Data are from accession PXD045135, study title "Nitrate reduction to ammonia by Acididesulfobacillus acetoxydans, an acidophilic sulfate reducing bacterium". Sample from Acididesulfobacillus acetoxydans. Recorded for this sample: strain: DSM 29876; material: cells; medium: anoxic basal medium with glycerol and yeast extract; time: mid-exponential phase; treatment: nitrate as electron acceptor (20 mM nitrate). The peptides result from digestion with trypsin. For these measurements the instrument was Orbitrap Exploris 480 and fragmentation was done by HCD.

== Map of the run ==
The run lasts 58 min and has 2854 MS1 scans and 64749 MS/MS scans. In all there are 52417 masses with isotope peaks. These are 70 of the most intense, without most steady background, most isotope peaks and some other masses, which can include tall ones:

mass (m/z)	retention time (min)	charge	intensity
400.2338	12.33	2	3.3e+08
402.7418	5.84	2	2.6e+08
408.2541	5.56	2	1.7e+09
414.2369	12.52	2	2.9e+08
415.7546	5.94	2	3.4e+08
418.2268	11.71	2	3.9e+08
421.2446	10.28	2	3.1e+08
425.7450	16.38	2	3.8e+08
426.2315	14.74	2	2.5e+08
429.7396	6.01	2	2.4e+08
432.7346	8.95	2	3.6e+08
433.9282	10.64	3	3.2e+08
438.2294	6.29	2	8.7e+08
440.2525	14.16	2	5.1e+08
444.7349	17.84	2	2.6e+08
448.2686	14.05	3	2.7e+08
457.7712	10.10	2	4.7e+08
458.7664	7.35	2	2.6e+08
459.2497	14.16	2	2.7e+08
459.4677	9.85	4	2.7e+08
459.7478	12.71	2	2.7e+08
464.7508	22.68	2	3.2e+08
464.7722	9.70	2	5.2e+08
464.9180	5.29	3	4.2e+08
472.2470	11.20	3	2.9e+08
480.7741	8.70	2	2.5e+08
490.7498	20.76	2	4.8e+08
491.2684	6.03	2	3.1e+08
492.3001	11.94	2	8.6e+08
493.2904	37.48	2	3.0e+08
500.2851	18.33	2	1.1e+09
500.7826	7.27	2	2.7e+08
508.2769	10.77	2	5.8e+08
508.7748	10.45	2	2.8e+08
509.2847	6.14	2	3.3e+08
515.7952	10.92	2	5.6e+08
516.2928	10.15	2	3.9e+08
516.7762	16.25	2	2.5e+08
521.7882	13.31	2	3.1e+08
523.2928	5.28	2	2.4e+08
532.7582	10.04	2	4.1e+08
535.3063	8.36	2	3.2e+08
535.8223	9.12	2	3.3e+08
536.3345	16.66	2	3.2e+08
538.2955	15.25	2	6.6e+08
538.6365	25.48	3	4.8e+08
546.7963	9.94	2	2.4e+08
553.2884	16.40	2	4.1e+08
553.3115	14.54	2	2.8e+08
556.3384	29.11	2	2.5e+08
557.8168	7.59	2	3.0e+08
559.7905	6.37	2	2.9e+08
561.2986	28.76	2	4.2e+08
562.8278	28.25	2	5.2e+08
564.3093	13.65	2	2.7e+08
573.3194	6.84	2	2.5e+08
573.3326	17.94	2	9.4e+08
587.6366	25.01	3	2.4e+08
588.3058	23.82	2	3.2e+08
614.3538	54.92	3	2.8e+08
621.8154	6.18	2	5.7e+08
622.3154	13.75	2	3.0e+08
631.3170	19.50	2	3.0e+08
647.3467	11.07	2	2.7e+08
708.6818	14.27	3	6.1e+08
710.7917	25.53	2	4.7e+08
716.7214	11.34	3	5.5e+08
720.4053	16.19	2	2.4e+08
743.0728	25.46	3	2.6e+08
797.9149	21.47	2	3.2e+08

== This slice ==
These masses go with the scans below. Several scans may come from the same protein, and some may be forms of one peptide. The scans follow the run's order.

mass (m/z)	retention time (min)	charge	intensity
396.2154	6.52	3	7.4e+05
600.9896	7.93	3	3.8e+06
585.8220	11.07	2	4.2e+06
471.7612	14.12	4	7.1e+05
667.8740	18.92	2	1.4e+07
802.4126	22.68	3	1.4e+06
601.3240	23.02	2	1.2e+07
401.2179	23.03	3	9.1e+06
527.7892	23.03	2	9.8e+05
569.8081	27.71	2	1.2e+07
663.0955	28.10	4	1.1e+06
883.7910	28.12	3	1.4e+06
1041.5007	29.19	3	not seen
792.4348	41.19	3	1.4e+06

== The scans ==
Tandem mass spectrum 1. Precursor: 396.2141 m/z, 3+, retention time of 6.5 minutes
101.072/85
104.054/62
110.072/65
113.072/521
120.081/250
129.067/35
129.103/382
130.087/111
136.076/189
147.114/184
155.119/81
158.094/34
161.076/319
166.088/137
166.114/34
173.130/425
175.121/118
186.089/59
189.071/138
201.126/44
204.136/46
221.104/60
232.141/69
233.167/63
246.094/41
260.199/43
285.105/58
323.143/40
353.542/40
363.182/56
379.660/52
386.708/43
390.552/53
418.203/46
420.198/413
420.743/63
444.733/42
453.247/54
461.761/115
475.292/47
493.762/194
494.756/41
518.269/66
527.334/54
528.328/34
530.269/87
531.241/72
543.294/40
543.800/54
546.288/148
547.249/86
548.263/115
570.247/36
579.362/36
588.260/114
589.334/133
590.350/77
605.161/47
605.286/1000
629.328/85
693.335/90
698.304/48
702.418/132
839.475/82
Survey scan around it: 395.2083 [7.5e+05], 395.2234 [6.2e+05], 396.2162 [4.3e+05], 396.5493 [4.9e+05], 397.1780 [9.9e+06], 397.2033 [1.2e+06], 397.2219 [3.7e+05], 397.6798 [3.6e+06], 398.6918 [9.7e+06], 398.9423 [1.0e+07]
Assignment: TVM(+15.99)HINSQIK
Chance of being right: 0.99
Not ruled out: none in contention
Source protein: Glutamate synthase large subunit domain 1 stand-alone protein (DEACI_1340, A0A8S0XVY5)
Assigned peaks:
y1+	147.114
y2+	260.199
y4+	475.292
y5+	589.334
y6+	702.418
y7+	839.475
y8++	493.762
y9++	543.294
b2+	201.126
y1-H2O+	129.103
y1-NH3+	130.087
y8-CH4SO++	461.761
a2+	173.130
Imm-Q	101.072
Imm-M	104.054
Imm-H	110.072
y9++ iso1	543.800

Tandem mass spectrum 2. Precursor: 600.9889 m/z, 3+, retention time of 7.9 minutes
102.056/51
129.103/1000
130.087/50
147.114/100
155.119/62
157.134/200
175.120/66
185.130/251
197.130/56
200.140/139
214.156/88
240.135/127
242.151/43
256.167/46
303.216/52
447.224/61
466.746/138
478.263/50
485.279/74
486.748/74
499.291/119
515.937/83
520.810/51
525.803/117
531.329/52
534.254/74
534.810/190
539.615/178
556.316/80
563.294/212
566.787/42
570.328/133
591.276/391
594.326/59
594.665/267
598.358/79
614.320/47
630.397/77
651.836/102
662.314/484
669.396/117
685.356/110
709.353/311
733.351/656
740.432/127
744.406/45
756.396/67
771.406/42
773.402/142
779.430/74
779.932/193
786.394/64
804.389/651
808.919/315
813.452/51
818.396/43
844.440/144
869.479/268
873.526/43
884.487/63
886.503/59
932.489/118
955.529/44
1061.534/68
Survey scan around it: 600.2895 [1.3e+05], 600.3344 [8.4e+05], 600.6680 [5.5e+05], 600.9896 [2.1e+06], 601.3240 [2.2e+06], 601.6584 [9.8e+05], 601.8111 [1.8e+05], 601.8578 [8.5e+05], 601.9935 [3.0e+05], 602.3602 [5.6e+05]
Assignment: LAAKDVAAEKAAAGSGGGEK
Chance of being right: 0.99
Not ruled out: none in contention
Source protein: 3-isopropylmalate dehydratase (DEACI_0558, A0A8S0XX40)
Assigned peaks:
y1+	147.114
y5+	447.224
y6+	534.254
y7+	591.276
y8+	662.314
y9+	733.351
y10+	804.389
y11+	932.489
y11++	466.746
y12+	1061.534
y13++	566.787
y15++	651.836
y16++	709.353
y17++	773.402
y17+++	515.937
y18++	808.919
y18+++	539.615
y19++	844.440
y19+++	563.294
b2+	185.130
b3+	256.167
b5+	499.291
b6+	598.358
b7+	669.396
b8+	740.432
b9+	869.479
b11++	534.810
b12++	570.328
y1-H2O+	129.103
y1-NH3+	130.087
b11-H2O++	525.803
a2+	157.134
internal-AK	200.140
internal-VAA	242.151
Imm-E	102.056

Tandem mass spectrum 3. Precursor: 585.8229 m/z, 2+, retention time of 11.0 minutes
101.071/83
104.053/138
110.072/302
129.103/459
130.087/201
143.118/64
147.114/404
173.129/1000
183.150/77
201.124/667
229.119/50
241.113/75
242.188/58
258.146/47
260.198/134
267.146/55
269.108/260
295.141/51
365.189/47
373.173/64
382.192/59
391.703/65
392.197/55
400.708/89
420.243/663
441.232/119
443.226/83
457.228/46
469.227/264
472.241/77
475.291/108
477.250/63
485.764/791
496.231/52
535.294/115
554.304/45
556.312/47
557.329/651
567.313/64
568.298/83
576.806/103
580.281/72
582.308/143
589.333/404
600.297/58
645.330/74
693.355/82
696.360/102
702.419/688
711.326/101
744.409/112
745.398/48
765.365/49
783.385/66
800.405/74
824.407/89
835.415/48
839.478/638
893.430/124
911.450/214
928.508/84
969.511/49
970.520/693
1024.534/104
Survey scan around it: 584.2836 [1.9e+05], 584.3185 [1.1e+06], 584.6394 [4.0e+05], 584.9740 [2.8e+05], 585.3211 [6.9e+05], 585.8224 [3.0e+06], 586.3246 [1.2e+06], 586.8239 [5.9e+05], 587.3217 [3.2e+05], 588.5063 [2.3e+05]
Against scan 1, the neutral mass is about 15.99 Da lighter. The peaks in common include scan 1's b2+, y1+, y2+, y4+, y5+, y6+ and y7+. Moved by the same mass, divided by the ion's charge: scan 1's y8++ to 485.764, y9++ to 535.294.
Assignment: TVMHINSQIK
Chance of being right: 0.99
Not ruled out: none in contention
Source protein: Glutamate synthase large subunit domain 1 stand-alone protein (DEACI_1340, A0A8S0XVY5)
Assigned peaks:
y1+	147.114
y2+	260.198
y4+	475.291
y5+	589.333
y6+	702.419
y7+	839.478
y7++	420.243
y8+	970.520
y8++	485.764
y9++	535.294
b2+	201.124
b4+	469.227
b5+	582.308
b6+	696.360
b7+	783.385
b7++	392.197
b8+	911.450
b9+	1024.534
y1-H2O+	129.103
y1-NH3+	130.087
y2-H2O+	242.188
y8-NH3++	477.250
b8-H2O+	893.430
a2+	173.129
a4+	441.232
internal-MH-CO	241.113
internal-MH	269.108
internal-MHI	382.192
internal-INSQ	443.226
Imm-Q	101.071
Imm-M	104.053
Imm-H	110.072

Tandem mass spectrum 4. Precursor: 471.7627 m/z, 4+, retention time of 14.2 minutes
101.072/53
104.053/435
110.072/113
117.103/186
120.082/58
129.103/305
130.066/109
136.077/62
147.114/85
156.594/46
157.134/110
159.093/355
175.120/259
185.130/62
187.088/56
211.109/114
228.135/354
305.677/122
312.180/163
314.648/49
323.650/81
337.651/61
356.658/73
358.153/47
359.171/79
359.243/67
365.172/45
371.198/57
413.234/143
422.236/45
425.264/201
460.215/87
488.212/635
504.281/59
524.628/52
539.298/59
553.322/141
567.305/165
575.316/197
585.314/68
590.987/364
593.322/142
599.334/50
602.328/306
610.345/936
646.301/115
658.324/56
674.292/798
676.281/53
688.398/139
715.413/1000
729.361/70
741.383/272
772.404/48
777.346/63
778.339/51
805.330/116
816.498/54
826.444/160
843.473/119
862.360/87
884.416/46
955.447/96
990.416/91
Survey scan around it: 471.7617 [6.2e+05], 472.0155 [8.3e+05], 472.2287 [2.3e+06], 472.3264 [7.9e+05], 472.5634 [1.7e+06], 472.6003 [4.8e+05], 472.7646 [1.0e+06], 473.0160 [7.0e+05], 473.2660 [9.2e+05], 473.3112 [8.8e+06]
Assignment: LAEVRGESPEKIASQAAK
Chance of being right: 0.90
Not ruled out: none in contention
Source protein: Tat-linked quality control protein TatD (DEACI_0506, A0A8S0WE54)
Assigned peaks:
y1+	147.114
y5+	504.281
y6+	575.316
y7+	688.398
y8+	816.498
y16+++	567.305
y17+++	590.987
b2+	185.130
b4+	413.234
y1-H2O+	129.103
a2+	157.134
Imm-Q	101.072
Probable second peptide in the scan: RDSEWMGQIHR [z=3] - y1+ 175.120, y2+ 312.180, b3+ 359.171, y3+ 425.264, b4+ 488.212, y4+ 553.322, y5+ 610.345, b5+ 674.292, y6+ 741.383, b6+ 805.330, b7+ 862.360, b8+ 990.416

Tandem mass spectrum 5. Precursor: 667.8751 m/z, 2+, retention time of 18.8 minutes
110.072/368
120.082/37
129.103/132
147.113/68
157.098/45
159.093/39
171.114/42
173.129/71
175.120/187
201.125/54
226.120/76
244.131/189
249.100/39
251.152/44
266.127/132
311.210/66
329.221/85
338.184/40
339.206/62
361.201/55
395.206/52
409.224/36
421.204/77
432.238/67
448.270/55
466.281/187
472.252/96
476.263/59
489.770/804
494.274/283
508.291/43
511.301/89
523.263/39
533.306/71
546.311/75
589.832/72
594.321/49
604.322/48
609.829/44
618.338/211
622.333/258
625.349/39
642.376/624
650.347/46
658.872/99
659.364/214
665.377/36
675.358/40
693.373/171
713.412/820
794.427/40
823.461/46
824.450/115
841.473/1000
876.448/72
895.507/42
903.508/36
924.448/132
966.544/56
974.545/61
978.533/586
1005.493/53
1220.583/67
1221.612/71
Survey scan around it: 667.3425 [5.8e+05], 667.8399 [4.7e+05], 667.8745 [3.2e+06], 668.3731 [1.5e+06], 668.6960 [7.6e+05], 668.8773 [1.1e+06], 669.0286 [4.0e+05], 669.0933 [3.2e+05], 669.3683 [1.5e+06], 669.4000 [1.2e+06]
Assignment: VGSIHQAPLAWR
Chance of being right: 0.99
Not ruled out: none in contention
Source protein: Glutamate synthase large subunit domain 1 stand-alone protein (DEACI_1340, A0A8S0XVY5)
Assigned peaks:
y1+	175.120
y2+	361.201
y3+	432.238
y5+	642.376
y6+	713.412
y7+	841.473
y8+	978.533
y8++	489.770
y9++	546.311
y10++	589.832
y11++	618.338
b2+	157.098
b3+	244.131
b5+	494.274
b6+	622.333
b7+	693.373
b9+	903.508
b10+	974.545
y5-NH3+	625.349
y7-NH3+	824.450
y11-NH3++	609.829
b3-H2O+	226.120
b4-H2O+	339.206
b5-H2O+	476.263
b6-H2O+	604.322
b7-H2O+	675.358
b7-H2O++	338.184
a2+	129.103
a5+	466.281
a7+	665.377
p-H2O++	658.872
p-NH3++	659.364
internal-SI-CO	173.129
internal-SI	201.125
internal-IH	251.152
internal-HQ	266.127
internal-GSIH	395.206
Imm-H	110.072
Imm-W	159.093
Probable second peptide in the scan: VATHVTEADIAEQHIGIAK [z=3] - y1+ 147.113, b2+ 171.114, b4+ 409.224, b5+ 508.291, y8+ 895.507, b9+ 924.448, y9+ 966.544

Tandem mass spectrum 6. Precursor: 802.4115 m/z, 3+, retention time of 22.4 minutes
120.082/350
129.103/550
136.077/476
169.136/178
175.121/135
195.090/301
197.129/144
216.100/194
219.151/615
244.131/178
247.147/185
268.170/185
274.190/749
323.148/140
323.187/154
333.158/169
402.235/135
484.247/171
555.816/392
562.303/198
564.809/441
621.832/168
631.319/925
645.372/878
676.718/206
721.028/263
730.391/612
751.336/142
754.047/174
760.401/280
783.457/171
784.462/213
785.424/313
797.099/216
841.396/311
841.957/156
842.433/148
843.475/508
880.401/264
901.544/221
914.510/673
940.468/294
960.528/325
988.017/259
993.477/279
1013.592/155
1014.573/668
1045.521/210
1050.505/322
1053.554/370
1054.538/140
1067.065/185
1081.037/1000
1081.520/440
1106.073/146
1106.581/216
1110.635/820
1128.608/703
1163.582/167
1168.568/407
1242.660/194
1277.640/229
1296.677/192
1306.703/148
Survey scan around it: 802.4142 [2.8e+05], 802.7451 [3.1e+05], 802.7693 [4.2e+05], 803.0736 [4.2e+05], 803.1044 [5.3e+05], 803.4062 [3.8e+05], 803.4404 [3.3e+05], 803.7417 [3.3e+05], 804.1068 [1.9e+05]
Assignment: GHQVEAEELGLNPASLDPSSARK
Chance of being right: 0.90
Not ruled out: none in contention
Source protein: 3-isopropylmalate dehydratase (DEACI_0558, A0A8S0XX40)
Assigned peaks:
y6+	645.372
y6++	323.187
y7+	760.401
y9+	960.528
y11+	1128.608
y11++	564.809
y12+	1242.660
y12++	621.832
y21++	1106.073
b2+	195.090
b3+	323.148
b7+	751.336
b8+	880.401
b9+	993.477
b10+	1050.505
b11+	1163.582
b12+	1277.640
y1-H2O+	129.103
internal-PASLD	484.247
y21++ iso1	1106.581
Probable second peptide in the scan: GGTYPEHVVIDKPVALVGQGDVR [z=3] - y1+ 175.121, b3+ 216.100, y2+ 274.190, y6+ 631.319, y7+ 730.391, b8+ 841.396, y8+ 843.475, y9+ 914.510, y11+ 1110.635, b11+ 1168.568, b12+ 1296.677

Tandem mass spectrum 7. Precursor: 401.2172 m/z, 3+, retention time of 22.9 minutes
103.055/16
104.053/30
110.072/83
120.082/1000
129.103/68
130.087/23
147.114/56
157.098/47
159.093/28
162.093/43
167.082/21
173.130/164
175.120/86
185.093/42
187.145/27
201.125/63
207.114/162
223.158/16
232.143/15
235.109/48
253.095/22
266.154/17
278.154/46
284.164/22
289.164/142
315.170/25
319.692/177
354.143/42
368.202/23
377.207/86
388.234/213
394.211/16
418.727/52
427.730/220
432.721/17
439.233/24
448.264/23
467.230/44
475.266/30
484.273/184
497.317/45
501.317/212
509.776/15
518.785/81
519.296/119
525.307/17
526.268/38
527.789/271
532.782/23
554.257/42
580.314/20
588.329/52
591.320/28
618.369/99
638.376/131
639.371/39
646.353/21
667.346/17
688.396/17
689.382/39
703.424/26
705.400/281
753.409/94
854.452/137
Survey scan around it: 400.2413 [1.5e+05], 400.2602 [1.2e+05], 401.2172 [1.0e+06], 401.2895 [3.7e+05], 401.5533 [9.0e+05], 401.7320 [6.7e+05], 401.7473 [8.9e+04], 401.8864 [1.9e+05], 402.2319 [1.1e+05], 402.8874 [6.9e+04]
Assignment: FSLTDHLVGGR
Chance of being right: 0.99
Not ruled out: none in contention
Source protein: 3-isopropylmalate dehydratase (DEACI_0558, A0A8S0XX40)
Assigned peaks:
y1+	175.120
y2+	232.143
y3+	289.164
y4+	388.234
y5+	501.317
y6+	638.376
y6++	319.692
y7+	753.409
y7++	377.207
y8+	854.452
y8++	427.730
y9++	484.273
y10++	527.789
b2+	235.109
y7-H2O++	368.202
y8-H2O++	418.727
y9-H2O++	475.266
y10-H2O++	518.785
a2+	207.114
internal-VG-CO	129.103
internal-VG	157.098
internal-SL-CO	173.130
internal-SL	201.125
internal-DH	253.095
internal-TDH	354.143
internal-LTDH	467.230
Imm-H	110.072
Imm-F	120.082

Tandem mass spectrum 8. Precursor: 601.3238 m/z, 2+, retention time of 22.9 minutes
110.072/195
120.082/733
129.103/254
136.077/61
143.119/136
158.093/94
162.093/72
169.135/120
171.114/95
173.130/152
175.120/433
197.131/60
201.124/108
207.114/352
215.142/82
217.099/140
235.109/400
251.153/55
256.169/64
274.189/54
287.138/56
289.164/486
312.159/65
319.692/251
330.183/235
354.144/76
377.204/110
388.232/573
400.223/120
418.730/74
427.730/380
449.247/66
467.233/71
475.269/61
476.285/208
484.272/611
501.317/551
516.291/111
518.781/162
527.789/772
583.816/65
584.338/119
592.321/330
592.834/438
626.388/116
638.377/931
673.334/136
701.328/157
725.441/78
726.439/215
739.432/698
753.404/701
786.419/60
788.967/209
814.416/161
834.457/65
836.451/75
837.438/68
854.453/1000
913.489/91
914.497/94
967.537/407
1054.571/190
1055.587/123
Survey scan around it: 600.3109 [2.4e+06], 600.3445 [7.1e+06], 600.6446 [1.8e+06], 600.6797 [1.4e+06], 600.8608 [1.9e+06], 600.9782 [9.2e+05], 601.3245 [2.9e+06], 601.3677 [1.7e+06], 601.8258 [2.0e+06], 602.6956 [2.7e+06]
Same neutral mass as scan 7, at another charge and at about the same time. Shared peaks include that scan's y6+, y6++, y7+, y7++, y8+, y8++, y9++ and y10++.
Assignment: FSLTDHLVGGR
Chance of being right: 0.99
Not ruled out: none in contention
Source protein: 3-isopropylmalate dehydratase (DEACI_0558, A0A8S0XX40)
Assigned peaks:
y1+	175.120
y3+	289.164
y4+	388.232
y5+	501.317
y6+	638.377
y6++	319.692
y7+	753.404
y7++	377.204
y8+	854.453
y8++	427.730
y9+	967.537
y9++	484.272
y10+	1054.571
y10++	527.789
b2+	235.109
b6+	701.328
b7+	814.416
b8+	913.489
y1-NH3+	158.093
y9-H2O++	475.269
y10-H2O++	518.781
b2-H2O+	217.099
b3-H2O+	330.183
a2+	207.114
a6+	673.334
a7+	786.419
p-H2O++	592.321
internal-SL-CO	173.130
internal-LT-H2O	197.131
internal-SL	201.124
internal-LT	215.142
internal-HL	251.153
internal-TDH	354.144
Imm-H	110.072
Imm-F	120.082
b8+ iso1	914.497

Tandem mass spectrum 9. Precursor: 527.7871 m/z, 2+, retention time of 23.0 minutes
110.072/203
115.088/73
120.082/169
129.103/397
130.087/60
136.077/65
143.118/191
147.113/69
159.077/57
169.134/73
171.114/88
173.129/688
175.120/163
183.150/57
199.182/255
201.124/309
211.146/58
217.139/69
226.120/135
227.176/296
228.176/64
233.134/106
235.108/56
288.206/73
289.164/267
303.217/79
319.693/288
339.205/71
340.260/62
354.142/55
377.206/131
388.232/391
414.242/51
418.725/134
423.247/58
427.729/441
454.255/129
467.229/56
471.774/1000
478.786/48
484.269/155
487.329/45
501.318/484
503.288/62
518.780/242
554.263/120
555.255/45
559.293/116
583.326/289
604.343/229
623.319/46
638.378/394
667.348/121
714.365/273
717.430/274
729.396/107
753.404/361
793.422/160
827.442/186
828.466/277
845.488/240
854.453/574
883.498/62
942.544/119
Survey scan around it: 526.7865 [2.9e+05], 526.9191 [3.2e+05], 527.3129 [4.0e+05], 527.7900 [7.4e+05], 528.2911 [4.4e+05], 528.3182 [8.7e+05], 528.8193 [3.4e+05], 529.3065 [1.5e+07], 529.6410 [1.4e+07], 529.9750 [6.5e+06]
Against scan 7, this peptide measures about 147.07 Da lighter. The two peak together, so the shorter may have broken off the longer in the ion source. Shared peaks include scan 7's y5+, y6+, y6++, y7+, y7++, y8+, y8++ and y9++.
Assignment: SLTDHLVGGR
Chance of being right: 0.99
Not ruled out: none in contention
Source protein: 3-isopropylmalate dehydratase (DEACI_0558, A0A8S0XX40)
Assigned peaks:
y1+	175.120
y3+	289.164
y4+	388.232
y5+	501.318
y6+	638.378
y6++	319.693
y7+	753.404
y7++	377.206
y8+	854.453
y8++	427.729
y9++	484.269
b2+	201.124
b5+	554.263
b6+	667.348
y8-H2O++	418.725
a2+	173.129
p-H2O++	518.780
internal-TDH	354.142
internal-LTDH	467.229
Imm-H	110.072

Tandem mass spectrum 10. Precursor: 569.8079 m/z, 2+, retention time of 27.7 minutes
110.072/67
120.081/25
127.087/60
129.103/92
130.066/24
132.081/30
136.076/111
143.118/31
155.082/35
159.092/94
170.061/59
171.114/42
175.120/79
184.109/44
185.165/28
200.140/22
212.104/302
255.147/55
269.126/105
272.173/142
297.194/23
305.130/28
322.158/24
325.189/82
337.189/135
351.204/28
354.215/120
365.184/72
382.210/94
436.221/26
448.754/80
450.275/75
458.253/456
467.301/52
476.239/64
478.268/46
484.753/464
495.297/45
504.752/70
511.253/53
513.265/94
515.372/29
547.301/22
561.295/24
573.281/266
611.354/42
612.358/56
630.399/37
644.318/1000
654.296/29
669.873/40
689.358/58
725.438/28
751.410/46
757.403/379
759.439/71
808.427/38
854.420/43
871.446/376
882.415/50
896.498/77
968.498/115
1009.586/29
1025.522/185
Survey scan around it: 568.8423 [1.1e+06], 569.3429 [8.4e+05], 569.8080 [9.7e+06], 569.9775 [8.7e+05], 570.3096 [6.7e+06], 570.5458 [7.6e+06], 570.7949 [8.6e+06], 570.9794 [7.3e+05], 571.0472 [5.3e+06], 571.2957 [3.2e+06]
Assignment: LGPNIADWPR
Chance of being right: 0.99
Not ruled out: none in contention
Source protein: 3-isopropylmalate dehydratase (DEACI_0558, A0A8S0XX40)
Assigned peaks:
y1+	175.120
y2+	272.173
y3+	458.253
y4+	573.281
y5+	644.318
y6+	757.403
y7+	871.446
y8+	968.498
y8++	484.753
y9+	1025.522
y9++	513.265
b2+	171.114
b4+	382.210
b5+	495.297
y2-NH3+	255.147
y7-NH3+	854.420
y8-NH3++	476.239
y9-NH3++	504.752
b4-NH3+	365.184
b5-NH3+	478.268
a2+	143.118
a4+	354.215
a5+	467.301
p-NH3++	561.295
internal-GP-CO	127.087
internal-GP	155.082
internal-PN-CO	184.109
internal-PN	212.104
internal-GPN	269.126
internal-PNI	325.189
internal-PNIAD	511.253
Imm-W	159.092
Probable second peptide in the scan: WYADKNYSELLHEDLKVR [z=4] - y4+ 515.372, y5+ 630.399, y6+ 759.439, y7+ 896.498, y8+ 1009.586

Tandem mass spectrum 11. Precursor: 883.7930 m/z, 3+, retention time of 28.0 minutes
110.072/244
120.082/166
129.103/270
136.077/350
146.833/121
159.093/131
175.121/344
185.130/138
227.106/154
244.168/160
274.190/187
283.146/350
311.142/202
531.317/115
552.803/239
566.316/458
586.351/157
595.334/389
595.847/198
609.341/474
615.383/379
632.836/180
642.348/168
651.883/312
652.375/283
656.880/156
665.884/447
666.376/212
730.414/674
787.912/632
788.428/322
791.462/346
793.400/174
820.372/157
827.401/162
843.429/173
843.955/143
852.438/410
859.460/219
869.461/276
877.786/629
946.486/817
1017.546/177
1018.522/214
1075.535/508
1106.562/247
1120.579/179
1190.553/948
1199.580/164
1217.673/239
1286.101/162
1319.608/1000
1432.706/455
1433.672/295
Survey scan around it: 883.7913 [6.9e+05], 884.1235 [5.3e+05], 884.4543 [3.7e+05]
Assignment: YFVRPKPESLLEDESEDELVVR
Chance of being right: 0.99
Not ruled out: none in contention
Source protein: Glutamate synthase large subunit domain 1 stand-alone protein (DEACI_1340, A0A8S0XVY5)
Assigned peaks:
y1+	175.121
y2+	274.190
y5+	615.383
y6+	730.414
y7+	859.460
y8+	946.486
y9+	1075.535
y10+	1190.553
y11+	1319.608
y12+	1432.706
y19++	1120.579
b2+	311.142
b4+	566.316
b6+	791.462
b8+	1017.546
b9++	552.803
b10+	1217.673
b10++	609.341
b11++	665.884
b13++	787.912
b14++	852.438
b11-H2O++	656.880
b14-H2O++	843.429
a2+	283.146
p-H2O+++	877.786
internal-PE	227.106
internal-PKPESL	652.375
Imm-F	120.082
Imm-Y	136.077

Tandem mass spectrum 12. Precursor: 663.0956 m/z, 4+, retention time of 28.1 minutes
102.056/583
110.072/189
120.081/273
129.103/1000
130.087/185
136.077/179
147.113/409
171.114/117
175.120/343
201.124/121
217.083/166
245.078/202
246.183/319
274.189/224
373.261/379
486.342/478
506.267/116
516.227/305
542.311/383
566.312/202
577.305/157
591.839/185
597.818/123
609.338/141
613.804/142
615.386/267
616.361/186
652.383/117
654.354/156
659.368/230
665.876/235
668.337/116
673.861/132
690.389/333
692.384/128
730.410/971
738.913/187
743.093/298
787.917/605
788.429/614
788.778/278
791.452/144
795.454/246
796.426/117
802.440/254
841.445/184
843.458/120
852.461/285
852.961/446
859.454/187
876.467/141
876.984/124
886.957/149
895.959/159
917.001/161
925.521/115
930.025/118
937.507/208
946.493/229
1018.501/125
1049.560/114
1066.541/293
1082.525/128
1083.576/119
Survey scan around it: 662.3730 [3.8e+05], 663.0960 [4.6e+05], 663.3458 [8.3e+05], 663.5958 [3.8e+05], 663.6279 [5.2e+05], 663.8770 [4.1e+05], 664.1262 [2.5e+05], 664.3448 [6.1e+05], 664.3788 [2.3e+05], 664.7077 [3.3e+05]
Same neutral mass as scan 11, at another charge and at about the same time. The peaks in common include that scan's b11++, b13++, y1+, y2+, y5+, y6+, y7+ and y8+.
Assignment: YFVRPKPESLLEDESEDELVVR
Chance of being right: 0.99
Not ruled out: none in contention
Source protein: Glutamate synthase large subunit domain 1 stand-alone protein (DEACI_1340, A0A8S0XVY5)
Assigned peaks:
y1+	175.120
y2+	274.189
y3+	373.261
y4+	486.342
y5+	615.386
y6+	730.410
y7+	859.454
y8+	946.493
b4+	566.312
b6+	791.452
b10++	609.338
b11++	665.876
b13++	787.917
b15++	895.959
b18++	1082.525
y7-H2O+	841.445
b15-H2O++	886.957
Imm-E	102.056
Imm-F	120.081
Imm-Y	136.077
Probable second peptide in the scan: STVHKDVTERLPLINEKLAMEVK [z=4] - y1+ 147.113, y2+ 246.183, y4+ 506.267, y5+ 577.305, b6+ 668.337, y6+ 690.389

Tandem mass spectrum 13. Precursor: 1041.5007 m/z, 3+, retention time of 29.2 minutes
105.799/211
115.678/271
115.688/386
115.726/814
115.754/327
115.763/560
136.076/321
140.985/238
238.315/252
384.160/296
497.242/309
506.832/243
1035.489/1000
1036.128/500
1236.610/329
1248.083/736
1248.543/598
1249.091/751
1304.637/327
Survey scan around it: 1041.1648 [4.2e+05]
Assignment: no reliable match

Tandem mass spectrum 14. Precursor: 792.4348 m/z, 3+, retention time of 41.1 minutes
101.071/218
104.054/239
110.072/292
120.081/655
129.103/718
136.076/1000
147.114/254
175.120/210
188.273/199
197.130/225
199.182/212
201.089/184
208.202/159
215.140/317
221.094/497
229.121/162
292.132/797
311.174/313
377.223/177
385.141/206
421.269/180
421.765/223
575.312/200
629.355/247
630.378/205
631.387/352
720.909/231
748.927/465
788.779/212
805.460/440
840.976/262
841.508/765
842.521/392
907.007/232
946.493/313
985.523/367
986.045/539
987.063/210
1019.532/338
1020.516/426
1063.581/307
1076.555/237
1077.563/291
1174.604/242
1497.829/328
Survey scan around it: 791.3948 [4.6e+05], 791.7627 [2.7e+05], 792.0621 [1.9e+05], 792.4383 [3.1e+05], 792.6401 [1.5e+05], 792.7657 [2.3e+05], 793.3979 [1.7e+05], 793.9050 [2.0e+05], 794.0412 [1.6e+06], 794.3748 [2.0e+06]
Assignment: YGALGTMAIGEGGPELVKQLLEK with an M+1 precursor
Chance of being right: 0.90
Not ruled out: none in contention
Source protein: 3-isopropylmalate dehydratase (DEACI_0558, A0A8S0XX40)
Assigned peaks:
y1+	147.114
y5+	630.378
y14++	748.927
y15++	805.460
y16++	840.976
y19++	985.523
b2+	221.094
b3+	292.132
y1-H2O+	129.103
Imm-Q	101.071
Imm-M	104.054
Imm-Y	136.076
y5+ iso1	631.387

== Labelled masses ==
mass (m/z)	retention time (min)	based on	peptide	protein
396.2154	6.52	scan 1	TVM(+15.99)HINSQIK	Glutamate synthase large subunit domain 1 stand-alone protein (A0A8S0XVY5)
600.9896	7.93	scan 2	LAAKDVAAEKAAAGSGGGEK	3-isopropylmalate dehydratase (A0A8S0XX40)
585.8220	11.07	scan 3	TVMHINSQIK	Glutamate synthase large subunit domain 1 stand-alone protein (A0A8S0XVY5)
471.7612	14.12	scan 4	LAEVRGESPEKIASQAAK	Tat-linked quality control protein TatD (A0A8S0WE54)
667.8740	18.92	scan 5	VGSIHQAPLAWR	Glutamate synthase large subunit domain 1 stand-alone protein (A0A8S0XVY5)
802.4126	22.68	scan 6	GHQVEAEELGLNPASLDPSSARK	3-isopropylmalate dehydratase (A0A8S0XX40)
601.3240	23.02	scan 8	FSLTDHLVGGR	3-isopropylmalate dehydratase (A0A8S0XX40)
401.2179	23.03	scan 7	FSLTDHLVGGR	3-isopropylmalate dehydratase (A0A8S0XX40)
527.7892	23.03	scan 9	SLTDHLVGGR	3-isopropylmalate dehydratase (A0A8S0XX40)
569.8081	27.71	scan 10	LGPNIADWPR	3-isopropylmalate dehydratase (A0A8S0XX40)
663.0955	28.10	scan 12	YFVRPKPESLLEDESEDELVVR	Glutamate synthase large subunit domain 1 stand-alone protein (A0A8S0XVY5)
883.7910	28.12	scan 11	YFVRPKPESLLEDESEDELVVR	Glutamate synthase large subunit domain 1 stand-alone protein (A0A8S0XVY5)
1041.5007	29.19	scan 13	unlabelled	-
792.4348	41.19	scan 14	YGALGTMAIGEGGPELVKQLLEK with an M+1 precursor	3-isopropylmalate dehydratase (A0A8S0XX40)

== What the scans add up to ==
- Scans 1, 3, 5, 11 and 12: 3 peptides of Glutamate synthase large subunit domain 1 stand-alone protein (DEACI_1340, A0A8S0XVY5). These scans cover residues 98-141 of its 364 residues.
- Scans 2, 6, 7, 8, 9, 10 and 14: 6 peptides of 3-isopropylmalate dehydratase (DEACI_0558, A0A8S0XX40). These scans cover residues 40-62, 190-212, 376-386, 559-568 and 691-710 of its 910 residues.